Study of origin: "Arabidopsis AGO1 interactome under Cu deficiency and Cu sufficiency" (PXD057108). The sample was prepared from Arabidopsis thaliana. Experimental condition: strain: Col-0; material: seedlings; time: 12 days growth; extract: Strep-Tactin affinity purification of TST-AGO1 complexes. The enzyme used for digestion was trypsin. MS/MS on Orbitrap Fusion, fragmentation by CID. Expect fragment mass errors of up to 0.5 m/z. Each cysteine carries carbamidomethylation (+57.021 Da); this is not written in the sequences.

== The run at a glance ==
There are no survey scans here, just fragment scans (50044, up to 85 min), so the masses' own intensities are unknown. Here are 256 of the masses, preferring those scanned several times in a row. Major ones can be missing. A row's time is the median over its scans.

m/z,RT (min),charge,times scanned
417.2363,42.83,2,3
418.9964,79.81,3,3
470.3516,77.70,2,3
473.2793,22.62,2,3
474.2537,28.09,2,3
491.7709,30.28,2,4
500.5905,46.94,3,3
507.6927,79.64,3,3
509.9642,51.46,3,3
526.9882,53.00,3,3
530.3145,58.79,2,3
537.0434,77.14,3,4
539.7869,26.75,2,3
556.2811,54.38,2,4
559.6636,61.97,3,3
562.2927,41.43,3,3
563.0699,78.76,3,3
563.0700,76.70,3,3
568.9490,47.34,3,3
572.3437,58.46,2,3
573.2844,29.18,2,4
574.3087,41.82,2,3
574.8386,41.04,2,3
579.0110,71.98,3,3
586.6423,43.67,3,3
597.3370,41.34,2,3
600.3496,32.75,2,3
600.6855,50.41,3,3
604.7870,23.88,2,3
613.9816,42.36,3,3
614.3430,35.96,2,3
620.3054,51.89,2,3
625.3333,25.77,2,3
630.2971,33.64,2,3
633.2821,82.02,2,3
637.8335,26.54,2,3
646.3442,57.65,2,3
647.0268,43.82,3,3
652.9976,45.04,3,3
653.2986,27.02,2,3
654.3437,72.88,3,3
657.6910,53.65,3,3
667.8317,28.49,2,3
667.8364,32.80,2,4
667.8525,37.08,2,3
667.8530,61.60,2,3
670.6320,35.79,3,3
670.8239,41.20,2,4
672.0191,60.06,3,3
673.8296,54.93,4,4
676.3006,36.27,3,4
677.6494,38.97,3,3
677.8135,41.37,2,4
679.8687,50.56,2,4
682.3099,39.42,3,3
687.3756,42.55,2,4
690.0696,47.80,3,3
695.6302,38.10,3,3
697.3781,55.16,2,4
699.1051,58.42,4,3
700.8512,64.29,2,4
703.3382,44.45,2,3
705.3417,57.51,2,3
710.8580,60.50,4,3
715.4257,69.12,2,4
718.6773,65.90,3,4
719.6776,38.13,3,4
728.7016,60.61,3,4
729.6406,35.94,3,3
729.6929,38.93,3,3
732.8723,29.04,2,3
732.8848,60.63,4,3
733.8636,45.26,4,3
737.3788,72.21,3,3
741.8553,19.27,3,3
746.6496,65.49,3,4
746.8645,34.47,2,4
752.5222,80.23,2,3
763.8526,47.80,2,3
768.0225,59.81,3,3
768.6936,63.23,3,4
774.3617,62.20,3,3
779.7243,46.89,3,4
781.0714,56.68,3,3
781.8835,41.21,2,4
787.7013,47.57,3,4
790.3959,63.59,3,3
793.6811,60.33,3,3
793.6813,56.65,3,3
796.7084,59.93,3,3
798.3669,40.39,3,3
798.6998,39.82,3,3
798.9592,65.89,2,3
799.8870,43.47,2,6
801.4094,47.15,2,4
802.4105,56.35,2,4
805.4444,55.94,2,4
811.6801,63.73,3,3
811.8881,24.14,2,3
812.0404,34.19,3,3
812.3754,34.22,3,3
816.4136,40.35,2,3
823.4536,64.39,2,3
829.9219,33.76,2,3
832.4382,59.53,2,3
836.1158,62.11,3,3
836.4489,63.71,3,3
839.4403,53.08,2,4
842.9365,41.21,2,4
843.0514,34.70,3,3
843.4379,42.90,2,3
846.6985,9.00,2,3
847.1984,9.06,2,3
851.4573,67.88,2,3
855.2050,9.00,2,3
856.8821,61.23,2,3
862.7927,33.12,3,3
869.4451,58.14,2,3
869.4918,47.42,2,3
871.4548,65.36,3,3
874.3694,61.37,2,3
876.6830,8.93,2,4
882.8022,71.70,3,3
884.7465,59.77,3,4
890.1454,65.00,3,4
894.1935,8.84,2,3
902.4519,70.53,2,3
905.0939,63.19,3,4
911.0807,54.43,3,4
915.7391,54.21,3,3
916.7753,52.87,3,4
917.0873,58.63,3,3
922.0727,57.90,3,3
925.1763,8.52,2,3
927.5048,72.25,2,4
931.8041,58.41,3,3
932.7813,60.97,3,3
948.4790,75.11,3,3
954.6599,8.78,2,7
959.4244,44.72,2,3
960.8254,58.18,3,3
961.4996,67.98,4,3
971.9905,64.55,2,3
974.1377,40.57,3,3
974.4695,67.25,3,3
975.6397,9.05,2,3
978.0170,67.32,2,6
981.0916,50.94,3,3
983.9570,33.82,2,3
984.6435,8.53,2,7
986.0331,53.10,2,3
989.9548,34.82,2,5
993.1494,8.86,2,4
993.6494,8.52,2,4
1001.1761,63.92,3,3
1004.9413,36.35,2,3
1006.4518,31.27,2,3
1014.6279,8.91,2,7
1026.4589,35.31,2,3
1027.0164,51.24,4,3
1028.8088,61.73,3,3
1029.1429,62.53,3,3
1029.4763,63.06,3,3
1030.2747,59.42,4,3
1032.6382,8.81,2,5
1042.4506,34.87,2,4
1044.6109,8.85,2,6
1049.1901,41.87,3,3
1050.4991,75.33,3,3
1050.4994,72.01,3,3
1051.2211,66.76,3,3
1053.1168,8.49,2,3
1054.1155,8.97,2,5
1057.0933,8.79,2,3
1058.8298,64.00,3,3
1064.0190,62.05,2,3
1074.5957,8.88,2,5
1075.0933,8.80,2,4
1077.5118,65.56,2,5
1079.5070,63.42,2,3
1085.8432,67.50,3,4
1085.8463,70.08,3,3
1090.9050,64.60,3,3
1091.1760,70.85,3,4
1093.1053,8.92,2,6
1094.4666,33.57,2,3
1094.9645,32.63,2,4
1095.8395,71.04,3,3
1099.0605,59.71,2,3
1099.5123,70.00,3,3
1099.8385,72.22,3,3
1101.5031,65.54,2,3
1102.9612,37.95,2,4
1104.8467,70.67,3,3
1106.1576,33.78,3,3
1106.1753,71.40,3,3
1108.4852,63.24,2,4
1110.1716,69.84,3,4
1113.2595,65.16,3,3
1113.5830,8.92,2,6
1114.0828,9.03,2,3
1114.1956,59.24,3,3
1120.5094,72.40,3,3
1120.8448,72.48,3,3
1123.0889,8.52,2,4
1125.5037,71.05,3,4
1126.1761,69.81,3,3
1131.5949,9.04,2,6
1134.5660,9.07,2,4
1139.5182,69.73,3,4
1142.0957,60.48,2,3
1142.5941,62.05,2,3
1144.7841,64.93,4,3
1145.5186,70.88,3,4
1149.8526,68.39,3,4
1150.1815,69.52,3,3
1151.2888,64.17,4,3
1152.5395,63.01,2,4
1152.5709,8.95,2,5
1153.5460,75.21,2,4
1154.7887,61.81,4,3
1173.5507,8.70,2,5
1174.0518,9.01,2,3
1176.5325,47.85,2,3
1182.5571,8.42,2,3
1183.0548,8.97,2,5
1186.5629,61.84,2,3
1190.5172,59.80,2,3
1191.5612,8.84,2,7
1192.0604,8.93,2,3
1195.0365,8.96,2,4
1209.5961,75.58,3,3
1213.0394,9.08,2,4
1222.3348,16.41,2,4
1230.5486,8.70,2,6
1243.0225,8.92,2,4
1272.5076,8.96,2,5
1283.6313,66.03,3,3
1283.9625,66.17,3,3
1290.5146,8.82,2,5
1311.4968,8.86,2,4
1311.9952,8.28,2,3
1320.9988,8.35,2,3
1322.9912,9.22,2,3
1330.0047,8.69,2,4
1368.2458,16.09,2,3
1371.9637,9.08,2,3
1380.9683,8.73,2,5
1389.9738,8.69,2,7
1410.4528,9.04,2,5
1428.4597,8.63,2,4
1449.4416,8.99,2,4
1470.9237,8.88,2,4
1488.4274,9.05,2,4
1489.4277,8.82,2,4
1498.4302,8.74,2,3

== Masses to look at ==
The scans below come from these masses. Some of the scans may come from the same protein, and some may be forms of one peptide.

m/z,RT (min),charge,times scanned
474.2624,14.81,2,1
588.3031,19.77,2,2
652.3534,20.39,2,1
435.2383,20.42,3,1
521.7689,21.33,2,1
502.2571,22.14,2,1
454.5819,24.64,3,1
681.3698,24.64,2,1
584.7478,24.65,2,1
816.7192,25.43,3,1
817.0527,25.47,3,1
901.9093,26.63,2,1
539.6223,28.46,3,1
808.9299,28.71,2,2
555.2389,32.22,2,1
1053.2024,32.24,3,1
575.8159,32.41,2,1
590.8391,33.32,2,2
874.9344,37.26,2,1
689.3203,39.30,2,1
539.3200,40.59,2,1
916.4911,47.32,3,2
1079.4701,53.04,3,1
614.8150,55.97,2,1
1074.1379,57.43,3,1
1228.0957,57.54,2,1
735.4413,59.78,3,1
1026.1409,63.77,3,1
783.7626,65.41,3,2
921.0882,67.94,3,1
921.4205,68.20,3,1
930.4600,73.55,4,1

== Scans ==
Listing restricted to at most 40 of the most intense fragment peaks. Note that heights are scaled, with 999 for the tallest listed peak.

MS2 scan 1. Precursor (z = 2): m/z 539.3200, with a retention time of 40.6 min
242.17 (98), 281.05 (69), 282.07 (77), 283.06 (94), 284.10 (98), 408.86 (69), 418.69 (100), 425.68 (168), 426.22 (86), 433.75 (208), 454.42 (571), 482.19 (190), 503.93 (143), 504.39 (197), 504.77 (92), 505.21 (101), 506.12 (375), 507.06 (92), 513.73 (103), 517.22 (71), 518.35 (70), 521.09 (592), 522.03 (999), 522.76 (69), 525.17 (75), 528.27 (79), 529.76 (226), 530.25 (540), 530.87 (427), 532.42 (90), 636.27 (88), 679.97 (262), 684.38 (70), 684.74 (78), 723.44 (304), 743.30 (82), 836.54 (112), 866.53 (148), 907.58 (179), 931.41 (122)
Peptide: AVAIVSKFDK
Match confidence: highly likely
Peaks accounted for:
723.44: y_6
836.54: y_7
418.69: y_7^2
907.58: y_8
503.93: y_9^2
242.17: b_3
408.86: b_8^2
454.42: b_5 or y_8^2
530.25: precursor-18^2

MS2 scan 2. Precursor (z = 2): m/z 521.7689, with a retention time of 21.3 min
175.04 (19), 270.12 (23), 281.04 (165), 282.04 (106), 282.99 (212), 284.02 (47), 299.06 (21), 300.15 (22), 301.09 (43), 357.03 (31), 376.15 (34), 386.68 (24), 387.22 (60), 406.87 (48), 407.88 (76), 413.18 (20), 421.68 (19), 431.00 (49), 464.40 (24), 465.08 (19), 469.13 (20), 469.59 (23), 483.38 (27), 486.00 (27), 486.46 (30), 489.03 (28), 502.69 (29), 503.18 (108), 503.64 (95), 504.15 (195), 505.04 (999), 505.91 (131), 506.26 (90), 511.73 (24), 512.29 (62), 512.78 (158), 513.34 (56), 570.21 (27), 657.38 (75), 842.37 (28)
Peptide: LSGQSSGGPPR
Match confidence: highly likely
Peaks accounted for:
175.04: y_1
483.38: y_5
570.21: y_6
842.37: y_9
512.78: precursor-18^2

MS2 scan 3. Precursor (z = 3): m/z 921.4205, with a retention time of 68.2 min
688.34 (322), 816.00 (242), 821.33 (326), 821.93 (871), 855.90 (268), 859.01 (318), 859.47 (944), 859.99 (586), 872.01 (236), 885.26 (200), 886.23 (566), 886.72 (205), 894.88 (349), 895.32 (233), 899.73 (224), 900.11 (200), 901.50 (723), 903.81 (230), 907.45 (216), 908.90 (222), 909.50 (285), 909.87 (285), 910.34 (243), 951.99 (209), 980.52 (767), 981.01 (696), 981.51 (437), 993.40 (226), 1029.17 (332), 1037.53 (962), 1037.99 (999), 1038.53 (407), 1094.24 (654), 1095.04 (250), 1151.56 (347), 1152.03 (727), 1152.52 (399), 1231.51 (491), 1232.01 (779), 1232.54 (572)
Peptide: GEICDINGTCVDAAEDEFFRLTTK isolated at M+1
Match confidence: more likely than not
Alternatives: GEICDIN(+0.98)GTCVDAAEDEFFRLTTK [less likely]
A deamidated peptide is hard to tell from a heavier isotope of the unmodified one.
Peaks accounted for (best match):
901.50: y_15^2
951.99: y_16^2
980.52: y_17^2
1037.53: y_18^2
1094.24: y_19^2
1152.03: y_20^2
1232.01: y_21^2
688.34: b_6
859.47: b_8

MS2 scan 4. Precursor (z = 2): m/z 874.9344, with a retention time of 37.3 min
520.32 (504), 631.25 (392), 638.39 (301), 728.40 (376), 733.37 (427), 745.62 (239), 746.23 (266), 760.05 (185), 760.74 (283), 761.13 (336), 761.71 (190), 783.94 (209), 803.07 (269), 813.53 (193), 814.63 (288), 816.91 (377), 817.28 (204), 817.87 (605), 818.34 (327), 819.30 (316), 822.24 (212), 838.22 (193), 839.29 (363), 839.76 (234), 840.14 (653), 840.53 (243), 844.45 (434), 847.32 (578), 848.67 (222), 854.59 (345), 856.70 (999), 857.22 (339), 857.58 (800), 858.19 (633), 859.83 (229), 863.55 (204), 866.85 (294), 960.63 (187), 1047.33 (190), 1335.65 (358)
Peptide: LSNVSNSSINGGVGMNAK
Match confidence: highly likely
Peaks accounted for:
520.32: y_5
733.37: y_8
847.32: y_9
960.63: y_10
1047.33: y_11
1335.65: y_14
818.34: y_17^2

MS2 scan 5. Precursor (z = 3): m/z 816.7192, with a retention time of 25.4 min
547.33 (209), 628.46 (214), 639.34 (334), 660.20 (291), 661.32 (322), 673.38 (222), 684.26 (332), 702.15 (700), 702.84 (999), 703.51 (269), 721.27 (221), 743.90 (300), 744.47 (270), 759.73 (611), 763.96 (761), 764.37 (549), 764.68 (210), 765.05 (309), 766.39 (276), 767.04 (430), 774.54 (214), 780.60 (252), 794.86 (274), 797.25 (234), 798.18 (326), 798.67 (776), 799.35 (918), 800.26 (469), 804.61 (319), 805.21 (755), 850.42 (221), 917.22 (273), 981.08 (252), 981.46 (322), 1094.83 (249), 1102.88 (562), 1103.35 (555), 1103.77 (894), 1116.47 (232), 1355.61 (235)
Peptide: ESSSSSHSQHGEDRVATPVPEPK
Match confidence: highly likely
Peaks accounted for:
766.39: y_14^2
1116.47: y_21^2
702.15: b_7
917.22: b_9
1355.61: b_13
1102.88: b_21^2
981.08: b_19-18^2
547.33: y_10^2 or b_11-18^2
660.20: b_19^3 or y_12-18^2
797.25: b_15-17^2 or b_15-18^2

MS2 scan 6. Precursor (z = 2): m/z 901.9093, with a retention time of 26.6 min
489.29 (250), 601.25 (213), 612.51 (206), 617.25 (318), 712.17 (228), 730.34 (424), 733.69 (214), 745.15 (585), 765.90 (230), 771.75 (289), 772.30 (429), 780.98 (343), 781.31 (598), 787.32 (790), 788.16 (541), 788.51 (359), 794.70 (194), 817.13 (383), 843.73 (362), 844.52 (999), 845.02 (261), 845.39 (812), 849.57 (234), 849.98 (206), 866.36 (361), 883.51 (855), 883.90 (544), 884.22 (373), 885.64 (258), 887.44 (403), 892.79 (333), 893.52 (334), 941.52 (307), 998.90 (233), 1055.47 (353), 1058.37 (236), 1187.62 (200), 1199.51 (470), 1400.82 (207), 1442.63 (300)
Peptide: LECGGSGSGGPVQQQGER
Match confidence: almost certain
Peaks accounted for:
489.29: y_4
617.25: y_5
844.52: y_7
941.52: y_8
1055.47: y_10
1199.51: y_12
781.31: y_16^2
1058.37: b_12
1442.63: b_15
771.75: y_16-18^2
730.34: b_8-18
892.79: precursor-18^2

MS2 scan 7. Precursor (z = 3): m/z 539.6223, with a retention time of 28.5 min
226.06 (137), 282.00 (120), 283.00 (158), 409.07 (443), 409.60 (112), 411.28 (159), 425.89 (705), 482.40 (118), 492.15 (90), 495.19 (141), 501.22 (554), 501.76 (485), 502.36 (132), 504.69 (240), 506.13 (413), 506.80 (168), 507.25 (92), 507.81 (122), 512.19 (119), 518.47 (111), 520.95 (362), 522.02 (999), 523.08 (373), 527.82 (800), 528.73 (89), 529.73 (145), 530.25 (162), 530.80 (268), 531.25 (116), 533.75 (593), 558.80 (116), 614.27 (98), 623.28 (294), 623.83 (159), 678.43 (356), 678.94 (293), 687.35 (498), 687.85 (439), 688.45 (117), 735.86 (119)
Peptide: DKQELADTQKELAK
Match confidence: highly likely
Peaks accounted for:
409.07: y_7^2
558.80: y_10^2
623.28: y_11^2
687.35: y_12^2
501.22: b_4
614.27: b_5
735.86: b_13^2
226.06: b_2-18
533.75: precursor-18^3

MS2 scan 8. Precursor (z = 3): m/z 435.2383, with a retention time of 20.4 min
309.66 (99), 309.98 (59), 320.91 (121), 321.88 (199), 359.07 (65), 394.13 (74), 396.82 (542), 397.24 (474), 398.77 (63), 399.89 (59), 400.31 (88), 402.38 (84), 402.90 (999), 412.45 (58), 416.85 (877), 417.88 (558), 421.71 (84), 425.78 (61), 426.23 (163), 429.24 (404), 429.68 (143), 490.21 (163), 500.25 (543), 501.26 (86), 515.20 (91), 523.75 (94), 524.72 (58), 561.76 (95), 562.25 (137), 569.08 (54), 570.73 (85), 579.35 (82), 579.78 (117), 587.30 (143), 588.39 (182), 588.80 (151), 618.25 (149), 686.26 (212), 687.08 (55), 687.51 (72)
Peptide: DRIDSVKNTQK
Match confidence: almost certain
Peaks accounted for:
490.21: y_4
618.25: y_5
309.66: y_5^2
402.90: y_7^2
396.82: y_10^3
500.25: b_4
587.30: b_5
686.26: b_6
515.20: b_9^2
579.78: b_10^2
398.77: b_7-18^2
429.24: precursor-18^3
501.26: b_4 iso1
687.08: b_6 iso1

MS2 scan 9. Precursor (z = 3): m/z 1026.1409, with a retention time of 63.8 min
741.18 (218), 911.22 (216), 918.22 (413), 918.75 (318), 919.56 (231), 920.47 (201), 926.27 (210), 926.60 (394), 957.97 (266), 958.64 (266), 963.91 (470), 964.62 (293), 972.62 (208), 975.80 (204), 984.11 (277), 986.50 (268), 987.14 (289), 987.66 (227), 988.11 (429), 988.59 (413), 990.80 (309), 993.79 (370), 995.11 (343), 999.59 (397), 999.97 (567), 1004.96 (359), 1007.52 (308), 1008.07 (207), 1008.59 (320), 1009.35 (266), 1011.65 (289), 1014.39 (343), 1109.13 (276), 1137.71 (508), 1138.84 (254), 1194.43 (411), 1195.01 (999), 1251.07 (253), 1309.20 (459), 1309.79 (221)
Peptide: GEICDINGTCVDAAEDEFFRLTTKEGK isolated at M+1
Match confidence: about even
Alternatives: GEICDIN(+0.98)GTCVDAAEDEFFRLTTKEGK [less likely]
A deamidated peptide is hard to tell from a heavier isotope of the unmodified one.
Peaks accounted for (best match):
1109.13: y_19^2
1137.71: y_20^2
1195.01: y_21^2
1251.07: y_22^2
926.27: y_24^3
963.91: y_25^3

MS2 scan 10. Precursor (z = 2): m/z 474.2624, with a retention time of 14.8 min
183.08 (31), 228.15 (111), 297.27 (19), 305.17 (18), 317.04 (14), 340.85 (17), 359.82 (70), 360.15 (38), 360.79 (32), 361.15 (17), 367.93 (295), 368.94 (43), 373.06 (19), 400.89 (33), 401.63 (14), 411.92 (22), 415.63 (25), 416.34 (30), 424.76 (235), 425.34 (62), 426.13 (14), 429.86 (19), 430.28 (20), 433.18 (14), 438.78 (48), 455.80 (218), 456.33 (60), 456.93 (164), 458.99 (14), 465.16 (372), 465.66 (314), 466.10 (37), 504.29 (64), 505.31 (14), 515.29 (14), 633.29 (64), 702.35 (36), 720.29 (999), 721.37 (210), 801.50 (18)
Peptide: VKSEAQGTK
Match confidence: almost certain
Peaks accounted for:
504.29: y_5
633.29: y_6
720.29: y_7
424.76: y_8^2
228.15: b_2
702.35: y_7-18
465.16: precursor-18^2
505.31: y_5 iso1
721.37: y_7 iso1

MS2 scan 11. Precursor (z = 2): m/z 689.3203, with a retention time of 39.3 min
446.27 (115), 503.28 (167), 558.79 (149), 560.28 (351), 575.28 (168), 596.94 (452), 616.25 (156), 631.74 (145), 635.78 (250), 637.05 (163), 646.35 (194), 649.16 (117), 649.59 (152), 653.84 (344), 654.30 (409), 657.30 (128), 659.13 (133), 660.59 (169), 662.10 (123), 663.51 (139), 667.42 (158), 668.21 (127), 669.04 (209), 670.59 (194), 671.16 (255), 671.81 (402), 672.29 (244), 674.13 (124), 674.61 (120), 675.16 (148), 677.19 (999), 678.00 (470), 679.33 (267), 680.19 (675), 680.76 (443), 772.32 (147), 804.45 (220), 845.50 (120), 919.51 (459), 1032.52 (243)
Peptide: ANCLDSAAEEVAK
Match confidence: almost certain
Peaks accounted for:
446.27: y_4
575.28: y_5
646.35: y_6
804.45: y_8
919.51: y_9
1032.52: y_10
596.94: y_11^2
654.30: y_12^2
680.19: precursor-18^2

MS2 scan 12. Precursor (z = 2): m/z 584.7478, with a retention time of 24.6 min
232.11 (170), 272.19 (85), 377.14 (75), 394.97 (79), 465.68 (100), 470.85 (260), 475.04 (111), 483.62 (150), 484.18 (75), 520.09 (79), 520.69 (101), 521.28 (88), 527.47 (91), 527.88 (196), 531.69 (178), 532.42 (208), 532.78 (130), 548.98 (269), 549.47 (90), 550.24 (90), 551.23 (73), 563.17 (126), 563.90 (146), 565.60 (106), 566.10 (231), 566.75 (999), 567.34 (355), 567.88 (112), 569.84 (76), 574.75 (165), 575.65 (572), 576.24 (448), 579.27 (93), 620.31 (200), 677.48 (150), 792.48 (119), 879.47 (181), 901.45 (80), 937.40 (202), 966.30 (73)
Peptide: DSSSDGGPAYGR
Match confidence: almost certain
Peaks accounted for:
232.11: y_2
563.17: y_5
620.31: y_6
677.48: y_7
792.48: y_8
879.47: y_9
484.18: y_10^2
527.47: y_11^2
937.40: b_10
272.19: b_3-18
575.65: precursor-18^2

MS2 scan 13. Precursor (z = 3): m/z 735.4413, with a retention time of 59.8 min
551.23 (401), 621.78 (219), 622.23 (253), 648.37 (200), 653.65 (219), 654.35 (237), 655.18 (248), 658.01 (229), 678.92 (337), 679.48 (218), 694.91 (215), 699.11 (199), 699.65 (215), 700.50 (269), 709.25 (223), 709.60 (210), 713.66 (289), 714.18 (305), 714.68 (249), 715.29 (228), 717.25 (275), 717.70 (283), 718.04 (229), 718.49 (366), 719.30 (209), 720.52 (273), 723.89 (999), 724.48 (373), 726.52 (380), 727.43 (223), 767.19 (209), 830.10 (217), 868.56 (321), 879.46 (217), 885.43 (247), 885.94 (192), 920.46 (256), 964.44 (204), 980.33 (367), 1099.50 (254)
Peptide: FVSLVKSEPVIHTLLPLSPK
Match confidence: highly likely
Peaks accounted for:
654.35: y_6
868.56: y_8
658.01: y_12^2
830.10: y_15^2
879.46: y_16^2
653.65: y_18^3

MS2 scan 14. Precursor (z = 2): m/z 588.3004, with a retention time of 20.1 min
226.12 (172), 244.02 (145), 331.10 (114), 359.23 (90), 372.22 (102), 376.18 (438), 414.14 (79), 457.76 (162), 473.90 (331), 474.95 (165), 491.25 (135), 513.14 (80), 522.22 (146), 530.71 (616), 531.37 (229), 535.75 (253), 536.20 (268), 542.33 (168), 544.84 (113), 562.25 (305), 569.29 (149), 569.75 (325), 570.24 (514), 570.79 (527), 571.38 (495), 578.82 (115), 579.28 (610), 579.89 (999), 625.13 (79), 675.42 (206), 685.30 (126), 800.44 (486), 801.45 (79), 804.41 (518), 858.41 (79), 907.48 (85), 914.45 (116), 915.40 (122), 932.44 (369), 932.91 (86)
Peptide: DKQELADTQK
Match confidence: almost certain
Peaks accounted for:
376.18: y_3
491.25: y_4
562.25: y_5
675.42: y_6
804.41: y_7
932.44: y_8
530.71: y_9^2
244.02: b_2
372.22: b_3
685.30: b_6
800.44: b_7
359.23: y_3-17
914.45: y_8-18
915.40: y_8-17
457.76: y_8-18^2
226.12: b_2-18
579.28: precursor-18^2
801.45: b_7 iso1

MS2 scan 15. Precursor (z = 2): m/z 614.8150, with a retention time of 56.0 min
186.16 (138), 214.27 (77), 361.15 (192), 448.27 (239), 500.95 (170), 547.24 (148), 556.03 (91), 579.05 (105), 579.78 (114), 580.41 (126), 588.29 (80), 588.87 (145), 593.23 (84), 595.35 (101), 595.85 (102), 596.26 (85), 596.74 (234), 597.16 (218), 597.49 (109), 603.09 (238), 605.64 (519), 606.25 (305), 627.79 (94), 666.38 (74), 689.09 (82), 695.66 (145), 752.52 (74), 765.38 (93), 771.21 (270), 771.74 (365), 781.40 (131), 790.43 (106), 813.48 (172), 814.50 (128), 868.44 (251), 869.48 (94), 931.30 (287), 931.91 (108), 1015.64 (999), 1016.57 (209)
Peptide: NVFSSFGEITK
Match confidence: almost certain
Peaks accounted for:
547.24: y_5
781.40: y_7
1015.64: y_9
214.27: b_2
448.27: b_4
186.16: a_2
361.15: b_3 or y_3
868.44: y_8 or b_8
605.64: precursor-18^2
1016.57: y_9 iso1

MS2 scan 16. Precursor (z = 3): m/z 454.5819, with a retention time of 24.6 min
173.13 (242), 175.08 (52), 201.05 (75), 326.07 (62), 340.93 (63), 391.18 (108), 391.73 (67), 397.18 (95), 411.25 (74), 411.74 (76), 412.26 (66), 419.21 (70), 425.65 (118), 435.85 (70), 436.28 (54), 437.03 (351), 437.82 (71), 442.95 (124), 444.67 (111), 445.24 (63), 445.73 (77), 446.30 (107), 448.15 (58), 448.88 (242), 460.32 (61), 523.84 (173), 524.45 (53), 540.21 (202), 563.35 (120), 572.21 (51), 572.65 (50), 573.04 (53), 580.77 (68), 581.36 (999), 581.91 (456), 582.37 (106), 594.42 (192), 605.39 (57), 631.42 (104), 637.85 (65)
Peptide: SLDKHLQEVHR
Match confidence: almost certain
Peaks accounted for:
175.08: y_1
411.25: y_3
540.21: y_4
391.18: y_6^2
523.84: y_8^2
637.85: y_10^2
425.65: y_10^3
201.05: b_2
411.74: b_7^2
594.42: b_10^2
563.35: b_5-18
173.13: a_2
581.36: b_5 or y_9^2
448.88: precursor-18^3

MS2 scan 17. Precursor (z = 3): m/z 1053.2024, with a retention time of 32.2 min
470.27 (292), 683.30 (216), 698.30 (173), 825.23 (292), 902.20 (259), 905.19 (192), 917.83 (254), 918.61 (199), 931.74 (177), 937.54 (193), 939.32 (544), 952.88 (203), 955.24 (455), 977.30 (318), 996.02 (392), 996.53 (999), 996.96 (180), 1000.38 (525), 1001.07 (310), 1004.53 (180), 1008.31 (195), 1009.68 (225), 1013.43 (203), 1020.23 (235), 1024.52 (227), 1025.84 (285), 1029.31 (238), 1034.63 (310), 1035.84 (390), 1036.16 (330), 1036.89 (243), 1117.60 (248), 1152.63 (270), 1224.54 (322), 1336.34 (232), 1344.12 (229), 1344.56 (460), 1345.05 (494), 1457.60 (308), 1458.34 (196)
Peptide: LQLVQKESSSSSHSQHGEDRVATPVPEPK
Match confidence: highly likely
Peaks accounted for:
470.27: y_4
937.54: y_9
1029.31: y_19^2
1224.54: y_23^2
1013.43: b_9
1345.05: b_25^2
1457.60: b_27^2
1004.53: b_28^3
996.53: b_9-17
902.20: b_17-18^2 or y_25^3

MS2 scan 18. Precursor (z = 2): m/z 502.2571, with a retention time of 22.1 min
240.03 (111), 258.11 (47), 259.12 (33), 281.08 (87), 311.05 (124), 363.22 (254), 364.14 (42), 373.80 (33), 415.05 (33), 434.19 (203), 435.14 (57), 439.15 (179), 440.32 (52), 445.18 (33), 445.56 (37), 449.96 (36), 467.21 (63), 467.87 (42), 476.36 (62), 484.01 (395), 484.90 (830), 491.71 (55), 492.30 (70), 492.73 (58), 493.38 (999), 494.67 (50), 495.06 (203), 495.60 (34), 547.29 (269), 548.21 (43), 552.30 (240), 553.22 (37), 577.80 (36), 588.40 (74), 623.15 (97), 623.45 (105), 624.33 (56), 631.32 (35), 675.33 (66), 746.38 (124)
Peptide: EQAQLASEK
Match confidence: almost certain
Peaks accounted for:
363.22: y_3
434.19: y_4
547.29: y_5
675.33: y_6
746.38: y_7
373.80: y_7^2
240.03: b_2-18
311.05: b_3-18
439.15: b_4-18
552.30: b_5-18
493.38: precursor-18^2
364.14: y_3 iso1
435.14: y_4 iso1
440.32: b_4-18 iso1
548.21: y_5 iso1

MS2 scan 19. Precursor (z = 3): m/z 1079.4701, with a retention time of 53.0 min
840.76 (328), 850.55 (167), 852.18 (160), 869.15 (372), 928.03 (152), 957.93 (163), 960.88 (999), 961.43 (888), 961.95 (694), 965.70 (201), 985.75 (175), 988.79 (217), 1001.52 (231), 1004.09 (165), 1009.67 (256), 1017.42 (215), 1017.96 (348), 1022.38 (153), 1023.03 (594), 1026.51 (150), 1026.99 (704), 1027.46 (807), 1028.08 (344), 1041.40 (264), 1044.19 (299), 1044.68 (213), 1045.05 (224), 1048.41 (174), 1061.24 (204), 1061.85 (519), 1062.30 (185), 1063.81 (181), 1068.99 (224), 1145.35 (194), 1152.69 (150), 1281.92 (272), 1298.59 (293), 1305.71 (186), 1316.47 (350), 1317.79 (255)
Peptide: M(+15.99)SYSPQTGDGYLPSGPPPPSGYANAM(+15.99)YEGGR
Match confidence: about even
Peaks accounted for:
840.76: y_16^2
869.15: y_17^2
960.88: y_19^2
1017.96: y_20^2
1316.47: b_12
1022.38: b_10-18
1298.59: b_12-18

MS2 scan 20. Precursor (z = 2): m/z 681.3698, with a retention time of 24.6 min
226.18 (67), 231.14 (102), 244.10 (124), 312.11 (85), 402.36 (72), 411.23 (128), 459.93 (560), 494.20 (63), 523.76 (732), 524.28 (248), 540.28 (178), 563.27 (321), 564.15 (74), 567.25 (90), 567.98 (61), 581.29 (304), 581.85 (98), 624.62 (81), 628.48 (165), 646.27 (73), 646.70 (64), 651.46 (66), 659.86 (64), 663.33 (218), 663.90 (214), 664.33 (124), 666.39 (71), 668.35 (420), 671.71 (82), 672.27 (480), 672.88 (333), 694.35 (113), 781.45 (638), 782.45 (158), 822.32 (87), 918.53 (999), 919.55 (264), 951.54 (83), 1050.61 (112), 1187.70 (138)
Same neutral mass as scan 16, in a different charge state and at about the same time. Recurring here: scan 16's y_3, y_4 and y_8^2.
Peptide: SLDKHLQEVHR
Match confidence: almost certain
Peaks accounted for:
312.11: y_2
411.23: y_3
540.28: y_4
668.35: y_5
781.45: y_6
918.53: y_7
459.93: y_7^2
523.76: y_8^2
581.29: b_5
694.35: b_6
822.32: b_7
951.54: b_8
1050.61: b_9
1187.70: b_10
651.46: y_5-17
563.27: b_5-18
666.39: a_6
672.27: precursor-18^2
564.15: b_5-18 iso1
782.45: y_6 iso1
919.55: y_7 iso1

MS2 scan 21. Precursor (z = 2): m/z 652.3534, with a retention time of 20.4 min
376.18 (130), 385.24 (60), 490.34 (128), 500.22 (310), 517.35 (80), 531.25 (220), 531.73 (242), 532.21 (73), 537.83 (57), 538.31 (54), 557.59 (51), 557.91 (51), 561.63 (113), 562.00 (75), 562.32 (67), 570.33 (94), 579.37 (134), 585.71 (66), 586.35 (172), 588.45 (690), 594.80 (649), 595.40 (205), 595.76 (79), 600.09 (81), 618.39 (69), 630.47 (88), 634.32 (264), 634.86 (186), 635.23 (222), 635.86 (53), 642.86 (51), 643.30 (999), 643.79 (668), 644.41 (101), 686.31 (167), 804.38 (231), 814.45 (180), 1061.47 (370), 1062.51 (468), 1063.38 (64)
The same neutral mass as scan 8, at another charge and at about the same time. Shared peaks include that scan's b_4, b_6, b_10^2, y_4 and y_5.
Peptide: DRIDSVKNTQK
Match confidence: almost certain
Peaks accounted for:
376.18: y_3
490.34: y_4
618.39: y_5
804.38: y_7
594.80: y_10^2
385.24: b_3
500.22: b_4
686.31: b_6
814.45: b_7
579.37: b_10^2
643.30: precursor-18^2

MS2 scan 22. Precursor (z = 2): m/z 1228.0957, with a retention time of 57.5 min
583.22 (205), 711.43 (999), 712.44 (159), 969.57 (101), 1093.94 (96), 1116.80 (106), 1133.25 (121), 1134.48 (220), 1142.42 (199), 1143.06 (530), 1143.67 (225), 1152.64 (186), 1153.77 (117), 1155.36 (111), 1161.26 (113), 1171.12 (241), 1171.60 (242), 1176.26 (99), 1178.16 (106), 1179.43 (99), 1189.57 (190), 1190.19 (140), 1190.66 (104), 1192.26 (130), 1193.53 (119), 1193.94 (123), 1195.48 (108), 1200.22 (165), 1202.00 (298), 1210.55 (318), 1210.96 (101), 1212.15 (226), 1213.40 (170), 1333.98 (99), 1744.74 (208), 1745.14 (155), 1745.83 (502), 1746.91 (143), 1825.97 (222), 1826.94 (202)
Peptide: NGPPYTPLEFEQQQDPPELQK
Match confidence: highly likely
Peaks accounted for:
711.43: y_6
1210.55: y_10
1825.97: y_15
1093.94: y_18^2
1143.06: y_19^2
1171.12: y_20^2
969.57: b_9
1116.80: b_10
1744.74: b_15
1193.53: y_10-17
712.44: y_6 iso1
1826.94: y_15 iso1

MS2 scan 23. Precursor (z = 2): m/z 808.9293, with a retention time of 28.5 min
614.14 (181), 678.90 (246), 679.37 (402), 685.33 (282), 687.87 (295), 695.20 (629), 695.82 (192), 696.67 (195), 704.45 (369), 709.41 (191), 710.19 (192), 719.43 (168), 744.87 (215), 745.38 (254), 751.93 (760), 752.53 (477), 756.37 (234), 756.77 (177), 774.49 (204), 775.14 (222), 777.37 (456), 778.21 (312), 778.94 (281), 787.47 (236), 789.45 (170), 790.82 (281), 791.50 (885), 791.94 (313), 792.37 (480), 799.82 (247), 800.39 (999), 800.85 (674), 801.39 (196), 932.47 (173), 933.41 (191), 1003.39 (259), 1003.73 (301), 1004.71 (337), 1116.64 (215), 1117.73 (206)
Relative to scan 14, the neutral mass is about 441.26 Da heavier. Shared peaks include scan 14's b_6. Shifted by that mass: scan 14's y_4 to 932.47 (y_8 here), y_5 to 1003.73 (y_9 here), y_6 to 1116.64 (y_10 here).
Peptide: DKQELADTQKELAK
Match confidence: highly likely
Peaks accounted for:
932.47: y_8
1003.73: y_9
1116.64: y_10
614.14: b_5
685.33: b_6
799.82: precursor-18^2

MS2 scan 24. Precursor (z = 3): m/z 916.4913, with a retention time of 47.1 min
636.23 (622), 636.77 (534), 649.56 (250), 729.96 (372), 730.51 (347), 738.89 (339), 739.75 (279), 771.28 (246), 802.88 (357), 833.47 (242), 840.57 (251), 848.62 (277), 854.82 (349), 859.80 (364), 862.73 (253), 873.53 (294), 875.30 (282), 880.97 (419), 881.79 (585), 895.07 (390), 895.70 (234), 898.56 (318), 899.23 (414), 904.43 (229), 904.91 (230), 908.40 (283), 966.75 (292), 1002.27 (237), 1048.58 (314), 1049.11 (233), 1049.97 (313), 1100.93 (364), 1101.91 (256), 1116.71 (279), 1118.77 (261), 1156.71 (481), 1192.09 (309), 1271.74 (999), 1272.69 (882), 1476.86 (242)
Peptide: VLEAVHIASNKNTVPGDVSAM(+15.99)VPGGIR
Match confidence: about even
Peaks accounted for:
1271.74: y_13
636.23: y_13^2
1049.97: y_21^2
1118.77: y_22^2
802.88: y_24^3
649.56: b_6
833.47: b_8
1476.86: b_14
738.89: b_14^2
873.53: b_17^2
966.75: b_19^2
1002.27: b_20^2
848.62: y_17-18^2
1272.69: y_13 iso1

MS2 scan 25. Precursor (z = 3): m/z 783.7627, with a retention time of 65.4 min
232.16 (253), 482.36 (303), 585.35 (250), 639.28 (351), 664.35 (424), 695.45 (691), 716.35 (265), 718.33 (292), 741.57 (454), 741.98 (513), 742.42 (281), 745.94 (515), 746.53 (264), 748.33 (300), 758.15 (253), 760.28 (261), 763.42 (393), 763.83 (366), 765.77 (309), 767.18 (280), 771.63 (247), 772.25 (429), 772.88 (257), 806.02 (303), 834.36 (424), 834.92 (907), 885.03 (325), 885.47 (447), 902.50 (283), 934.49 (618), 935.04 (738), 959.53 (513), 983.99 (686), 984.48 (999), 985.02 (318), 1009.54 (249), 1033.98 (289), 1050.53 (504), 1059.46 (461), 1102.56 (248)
Peptide: VALVVVTGDRGLCGGFNNFIIK
Match confidence: highly likely
Peaks accounted for:
1009.54: y_9
585.35: y_10^2
806.02: y_14^2
834.36: y_15^2
885.03: y_16^2
984.48: y_18^2
1033.98: y_19^2
482.36: b_5
1102.56: b_21^2
748.33: y_6 or y_13^2
934.49: y_17^2 or y_8-18

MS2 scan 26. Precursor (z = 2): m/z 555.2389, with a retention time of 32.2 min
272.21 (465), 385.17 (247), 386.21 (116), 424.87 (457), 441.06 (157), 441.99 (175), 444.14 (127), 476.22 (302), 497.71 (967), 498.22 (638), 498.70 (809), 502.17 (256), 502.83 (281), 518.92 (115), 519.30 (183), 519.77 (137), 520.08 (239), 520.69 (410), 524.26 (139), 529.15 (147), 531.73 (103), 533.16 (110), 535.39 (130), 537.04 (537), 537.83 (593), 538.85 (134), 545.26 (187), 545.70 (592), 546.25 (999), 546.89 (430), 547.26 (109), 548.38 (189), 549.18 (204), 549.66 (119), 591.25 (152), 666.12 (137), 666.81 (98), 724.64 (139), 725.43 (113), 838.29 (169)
Peptide: SACEAFGDPR
Match confidence: highly likely
Peaks accounted for:
272.21: y_2
444.14: y_4
591.25: y_5
476.22: y_8^2
519.30: b_5
666.12: b_6
838.29: b_8
546.25: precursor-18^2

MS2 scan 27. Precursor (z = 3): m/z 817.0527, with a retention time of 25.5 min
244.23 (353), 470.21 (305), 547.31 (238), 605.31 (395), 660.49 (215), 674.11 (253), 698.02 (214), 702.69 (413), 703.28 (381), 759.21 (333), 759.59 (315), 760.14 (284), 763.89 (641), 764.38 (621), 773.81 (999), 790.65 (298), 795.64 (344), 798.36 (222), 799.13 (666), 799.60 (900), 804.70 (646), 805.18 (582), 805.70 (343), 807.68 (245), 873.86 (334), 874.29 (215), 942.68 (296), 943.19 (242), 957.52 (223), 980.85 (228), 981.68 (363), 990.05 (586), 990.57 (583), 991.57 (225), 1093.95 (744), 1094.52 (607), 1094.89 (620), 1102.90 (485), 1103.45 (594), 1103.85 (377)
Peptide: ESSSSSHSQHGEDRVATPVPEPK isolated at M+1
Match confidence: highly likely
Peaks accounted for:
244.23: y_2
1093.95: y_10
605.31: y_11^2
698.02: y_13^2
874.29: y_16^2
942.68: y_17^2
702.69: b_7
990.05: b_19^2
1103.45: b_21^2
660.49: y_12-18^2 or b_19^3

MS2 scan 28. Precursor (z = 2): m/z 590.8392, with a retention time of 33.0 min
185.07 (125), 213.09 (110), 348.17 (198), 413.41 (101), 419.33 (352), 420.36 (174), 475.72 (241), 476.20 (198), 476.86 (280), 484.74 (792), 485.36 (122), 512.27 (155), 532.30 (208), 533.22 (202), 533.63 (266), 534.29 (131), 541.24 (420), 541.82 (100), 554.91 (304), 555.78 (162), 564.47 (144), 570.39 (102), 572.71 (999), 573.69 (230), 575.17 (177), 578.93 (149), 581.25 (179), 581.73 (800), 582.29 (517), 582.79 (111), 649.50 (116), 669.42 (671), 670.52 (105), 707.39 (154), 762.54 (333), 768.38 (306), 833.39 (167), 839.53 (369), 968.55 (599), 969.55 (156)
Peptide: VLEAVHIASNK
Match confidence: almost certain
Peaks accounted for:
348.17: y_3
419.33: y_4
532.30: y_5
669.42: y_6
768.38: y_7
839.53: y_8
968.55: y_9
484.74: y_9^2
541.24: y_10^2
213.09: b_2
413.41: b_4
512.27: b_5
649.50: b_6
762.54: b_7
833.39: b_8
185.07: a_2
581.73: precursor-18^2
670.52: y_6 iso1
969.55: y_9 iso1

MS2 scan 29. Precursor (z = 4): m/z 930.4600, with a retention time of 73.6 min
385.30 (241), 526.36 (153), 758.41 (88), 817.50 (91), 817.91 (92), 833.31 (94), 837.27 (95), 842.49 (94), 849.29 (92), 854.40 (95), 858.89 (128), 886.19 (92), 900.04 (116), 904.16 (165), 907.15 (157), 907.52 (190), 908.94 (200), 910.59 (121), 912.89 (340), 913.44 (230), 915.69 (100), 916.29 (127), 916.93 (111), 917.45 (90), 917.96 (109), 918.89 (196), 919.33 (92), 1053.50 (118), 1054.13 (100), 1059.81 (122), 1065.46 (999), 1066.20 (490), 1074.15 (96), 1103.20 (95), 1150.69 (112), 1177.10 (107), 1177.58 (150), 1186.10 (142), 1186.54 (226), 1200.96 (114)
Peptide: GLELIPSENFTSVSVMQAVGSVMTNKYSEGYPGAR
Match confidence: about even
Peaks accounted for:
858.89: y_16^2
1103.20: y_31^3
526.36: b_5
1065.46: y_30^3 or b_21-18^2

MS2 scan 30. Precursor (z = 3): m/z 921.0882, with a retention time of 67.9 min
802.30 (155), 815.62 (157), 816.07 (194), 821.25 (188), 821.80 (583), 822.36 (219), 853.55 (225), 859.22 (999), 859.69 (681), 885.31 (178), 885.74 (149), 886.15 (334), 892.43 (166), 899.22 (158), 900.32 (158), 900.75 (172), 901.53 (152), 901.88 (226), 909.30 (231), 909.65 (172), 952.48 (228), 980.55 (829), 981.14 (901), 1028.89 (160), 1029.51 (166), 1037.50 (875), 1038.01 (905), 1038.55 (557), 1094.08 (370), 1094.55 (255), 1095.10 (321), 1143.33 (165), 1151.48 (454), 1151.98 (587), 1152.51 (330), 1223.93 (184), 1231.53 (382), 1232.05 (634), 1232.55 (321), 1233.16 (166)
Peptide: GEICDINGTCVDAAEDEFFRLTTK
Match confidence: highly likely
Peaks accounted for:
901.88: y_15^2
980.55: y_17^2
1037.50: y_18^2
1094.08: y_19^2
1151.98: y_20^2
1232.05: y_21^2
802.30: b_7
821.80: y_14^2 or y_21^3
859.22: b_8 or y_22^3

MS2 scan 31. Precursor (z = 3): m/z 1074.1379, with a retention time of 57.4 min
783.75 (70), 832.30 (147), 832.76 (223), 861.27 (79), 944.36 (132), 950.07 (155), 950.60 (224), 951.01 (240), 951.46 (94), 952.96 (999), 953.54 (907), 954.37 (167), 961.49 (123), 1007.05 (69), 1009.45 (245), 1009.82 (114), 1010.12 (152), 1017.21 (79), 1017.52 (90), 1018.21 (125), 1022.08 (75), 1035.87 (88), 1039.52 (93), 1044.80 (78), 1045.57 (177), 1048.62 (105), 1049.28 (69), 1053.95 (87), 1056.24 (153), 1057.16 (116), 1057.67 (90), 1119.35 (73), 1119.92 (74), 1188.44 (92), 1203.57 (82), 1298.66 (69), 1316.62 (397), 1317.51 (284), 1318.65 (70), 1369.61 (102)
Peptide: M(+15.99)SYSPQTGDGYLPSGPPPPSGYANAMYEGGR
Match confidence: about even
Peaks accounted for:
1188.44: y_11
783.75: y_15^2
832.76: y_16^2
861.27: y_17^2
952.96: y_19^2
1009.45: y_20^2
1119.92: y_22^2
1203.57: b_11
1316.62: b_12
1017.21: b_20^2
1045.57: b_21^2
1298.66: b_12-18
1317.51: b_12 iso1

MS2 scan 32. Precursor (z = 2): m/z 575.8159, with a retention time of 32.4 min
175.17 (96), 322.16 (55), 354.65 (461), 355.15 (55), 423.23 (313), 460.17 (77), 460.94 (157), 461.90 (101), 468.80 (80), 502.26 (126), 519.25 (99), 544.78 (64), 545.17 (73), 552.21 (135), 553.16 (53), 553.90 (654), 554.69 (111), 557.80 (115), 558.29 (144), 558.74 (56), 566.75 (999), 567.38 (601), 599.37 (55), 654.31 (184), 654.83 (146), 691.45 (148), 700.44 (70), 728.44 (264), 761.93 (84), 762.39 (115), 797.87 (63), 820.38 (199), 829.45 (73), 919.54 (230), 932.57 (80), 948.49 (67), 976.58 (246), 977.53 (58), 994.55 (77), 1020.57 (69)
Peptide: LTVERETFR
Match confidence: almost certain
Peaks accounted for:
175.17: y_1
322.16: y_2
423.23: y_3
552.21: y_4
354.65: y_5^2
468.80: y_7^2
519.25: y_8^2
599.37: b_5
728.44: b_6
829.45: b_7
976.58: b_8
691.45: y_5-17
820.38: y_6-17
919.54: y_7-17
1020.57: y_8-17
700.44: a_6
948.49: a_8
566.75: precursor-18^2
553.16: y_4 iso1
977.53: b_8 iso1

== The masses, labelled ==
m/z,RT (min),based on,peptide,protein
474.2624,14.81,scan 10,VKSEAQGTK,SHM1
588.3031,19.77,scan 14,DKQELADTQK,DUF1421 domain-containing protein (A0A654FTJ8)
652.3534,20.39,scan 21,DRIDSVKNTQK,ATPC1
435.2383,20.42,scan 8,DRIDSVKNTQK,ATPC1
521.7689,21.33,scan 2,LSGQSSGGPPR,DUF1421 domain-containing protein (A0A654FTJ8)
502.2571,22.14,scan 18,EQAQLASEK,PRP40A
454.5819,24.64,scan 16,SLDKHLQEVHR,DUF1421 domain-containing protein (A0A654FTJ8)
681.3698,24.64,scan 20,SLDKHLQEVHR,DUF1421 domain-containing protein (A0A654FTJ8)
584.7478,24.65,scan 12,DSSSDGGPAYGR,ATSPEN2
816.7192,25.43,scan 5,ESSSSSHSQHGEDRVATPVPEPK,DUF1421 domain-containing protein (A0A654FTJ8)
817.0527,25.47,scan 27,ESSSSSHSQHGEDRVATPVPEPK isolated at M+1,DUF1421 domain-containing protein (A0A654FTJ8)
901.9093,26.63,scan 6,LECGGSGSGGPVQQQGER,ATSPEN2
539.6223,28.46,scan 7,DKQELADTQKELAK,DUF1421 domain-containing protein (A0A654FTJ8)
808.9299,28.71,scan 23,DKQELADTQKELAK,DUF1421 domain-containing protein (A0A654FTJ8)
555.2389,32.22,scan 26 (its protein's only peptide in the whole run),SACEAFGDPR,hypothetical protein (A0A7G2F489) (rests on one peptide)
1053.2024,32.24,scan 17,LQLVQKESSSSSHSQHGEDRVATPVPEPK,DUF1421 domain-containing protein (A0A654FTJ8)
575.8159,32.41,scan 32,LTVERETFR,ATPC1
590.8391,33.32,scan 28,VLEAVHIASNK,SHM1
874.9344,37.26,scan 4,LSNVSNSSINGGVGMNAK,HAC1
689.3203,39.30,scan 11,ANCLDSAAEEVAK,CSLE1
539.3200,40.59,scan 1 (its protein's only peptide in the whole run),AVAIVSKFDK,PME32 (rests on one peptide)
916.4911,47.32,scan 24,VLEAVHIASNKNTVPGDVSAM(+15.99)VPGGIR (uncertain),"SHM1, if the peptide is right"
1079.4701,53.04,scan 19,M(+15.99)SYSPQTGDGYLPSGPPPPSGYANAM(+15.99)YEGGR (uncertain),"DUF1421 domain-containing protein (A0A654FTJ8), if the peptide is right"
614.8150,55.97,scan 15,NVFSSFGEITK,ATSPEN2
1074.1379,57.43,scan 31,M(+15.99)SYSPQTGDGYLPSGPPPPSGYANAMYEGGR (uncertain),"DUF1421 domain-containing protein (A0A654FTJ8), if the peptide is right"
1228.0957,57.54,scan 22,NGPPYTPLEFEQQQDPPELQK,GBF-interacting protein 1 N-terminal domain-containing protein (Q9LVK1)
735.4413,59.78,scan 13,FVSLVKSEPVIHTLLPLSPK,ATPC1
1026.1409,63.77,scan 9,GEICDINGTCVDAAEDEFFRLTTKEGK isolated at M+1 (uncertain),"ATPC1, if the peptide is right"
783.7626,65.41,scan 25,VALVVVTGDRGLCGGFNNFIIK,ATPC1
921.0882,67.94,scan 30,GEICDINGTCVDAAEDEFFRLTTK,ATPC1
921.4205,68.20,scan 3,GEICDINGTCVDAAEDEFFRLTTK isolated at M+1 (uncertain),ATPC1
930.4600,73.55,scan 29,GLELIPSENFTSVSVMQAVGSVMTNKYSEGYPGAR (uncertain),"SHM1, if the peptide is right"

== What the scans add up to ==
- Scans 2, 5, 7, 14, 16, 17, 20, 23 and 27: 6 peptides of DUF1421 domain-containing protein (AN1_LOCUS19610, A0A654FTJ8). These scans cover residues 141-151, 158-200 and 483-493 of its 495 residues. Scans 19 and 31 may belong here too.
- Scans 3, 8, 13, 21, 25, 30 and 32: 5 peptides of ATP synthase gamma chain 1, chloroplastic (ATPC1, Q01908). These scans cover residues 58-68, 127-148, 226-269 and 273-281 of its 373 residues. Scan 9 may belong here too.
- Scans 6, 12 and 15: 3 peptides of RNA recognition motif (RRM)-containing protein (ATSPEN2, F4JRD9). These scans cover residues 170-180, 295-306 and 591-608 of its 823 residues.
- Scans 10 and 28: 2 peptides of Serine hydroxymethyltransferase 1, mitochondrial (SHM1, Q9SZJ5). These scans cover residues 404-414 and 463-471 of its 517 residues. Scans 24 and 29 may belong here too.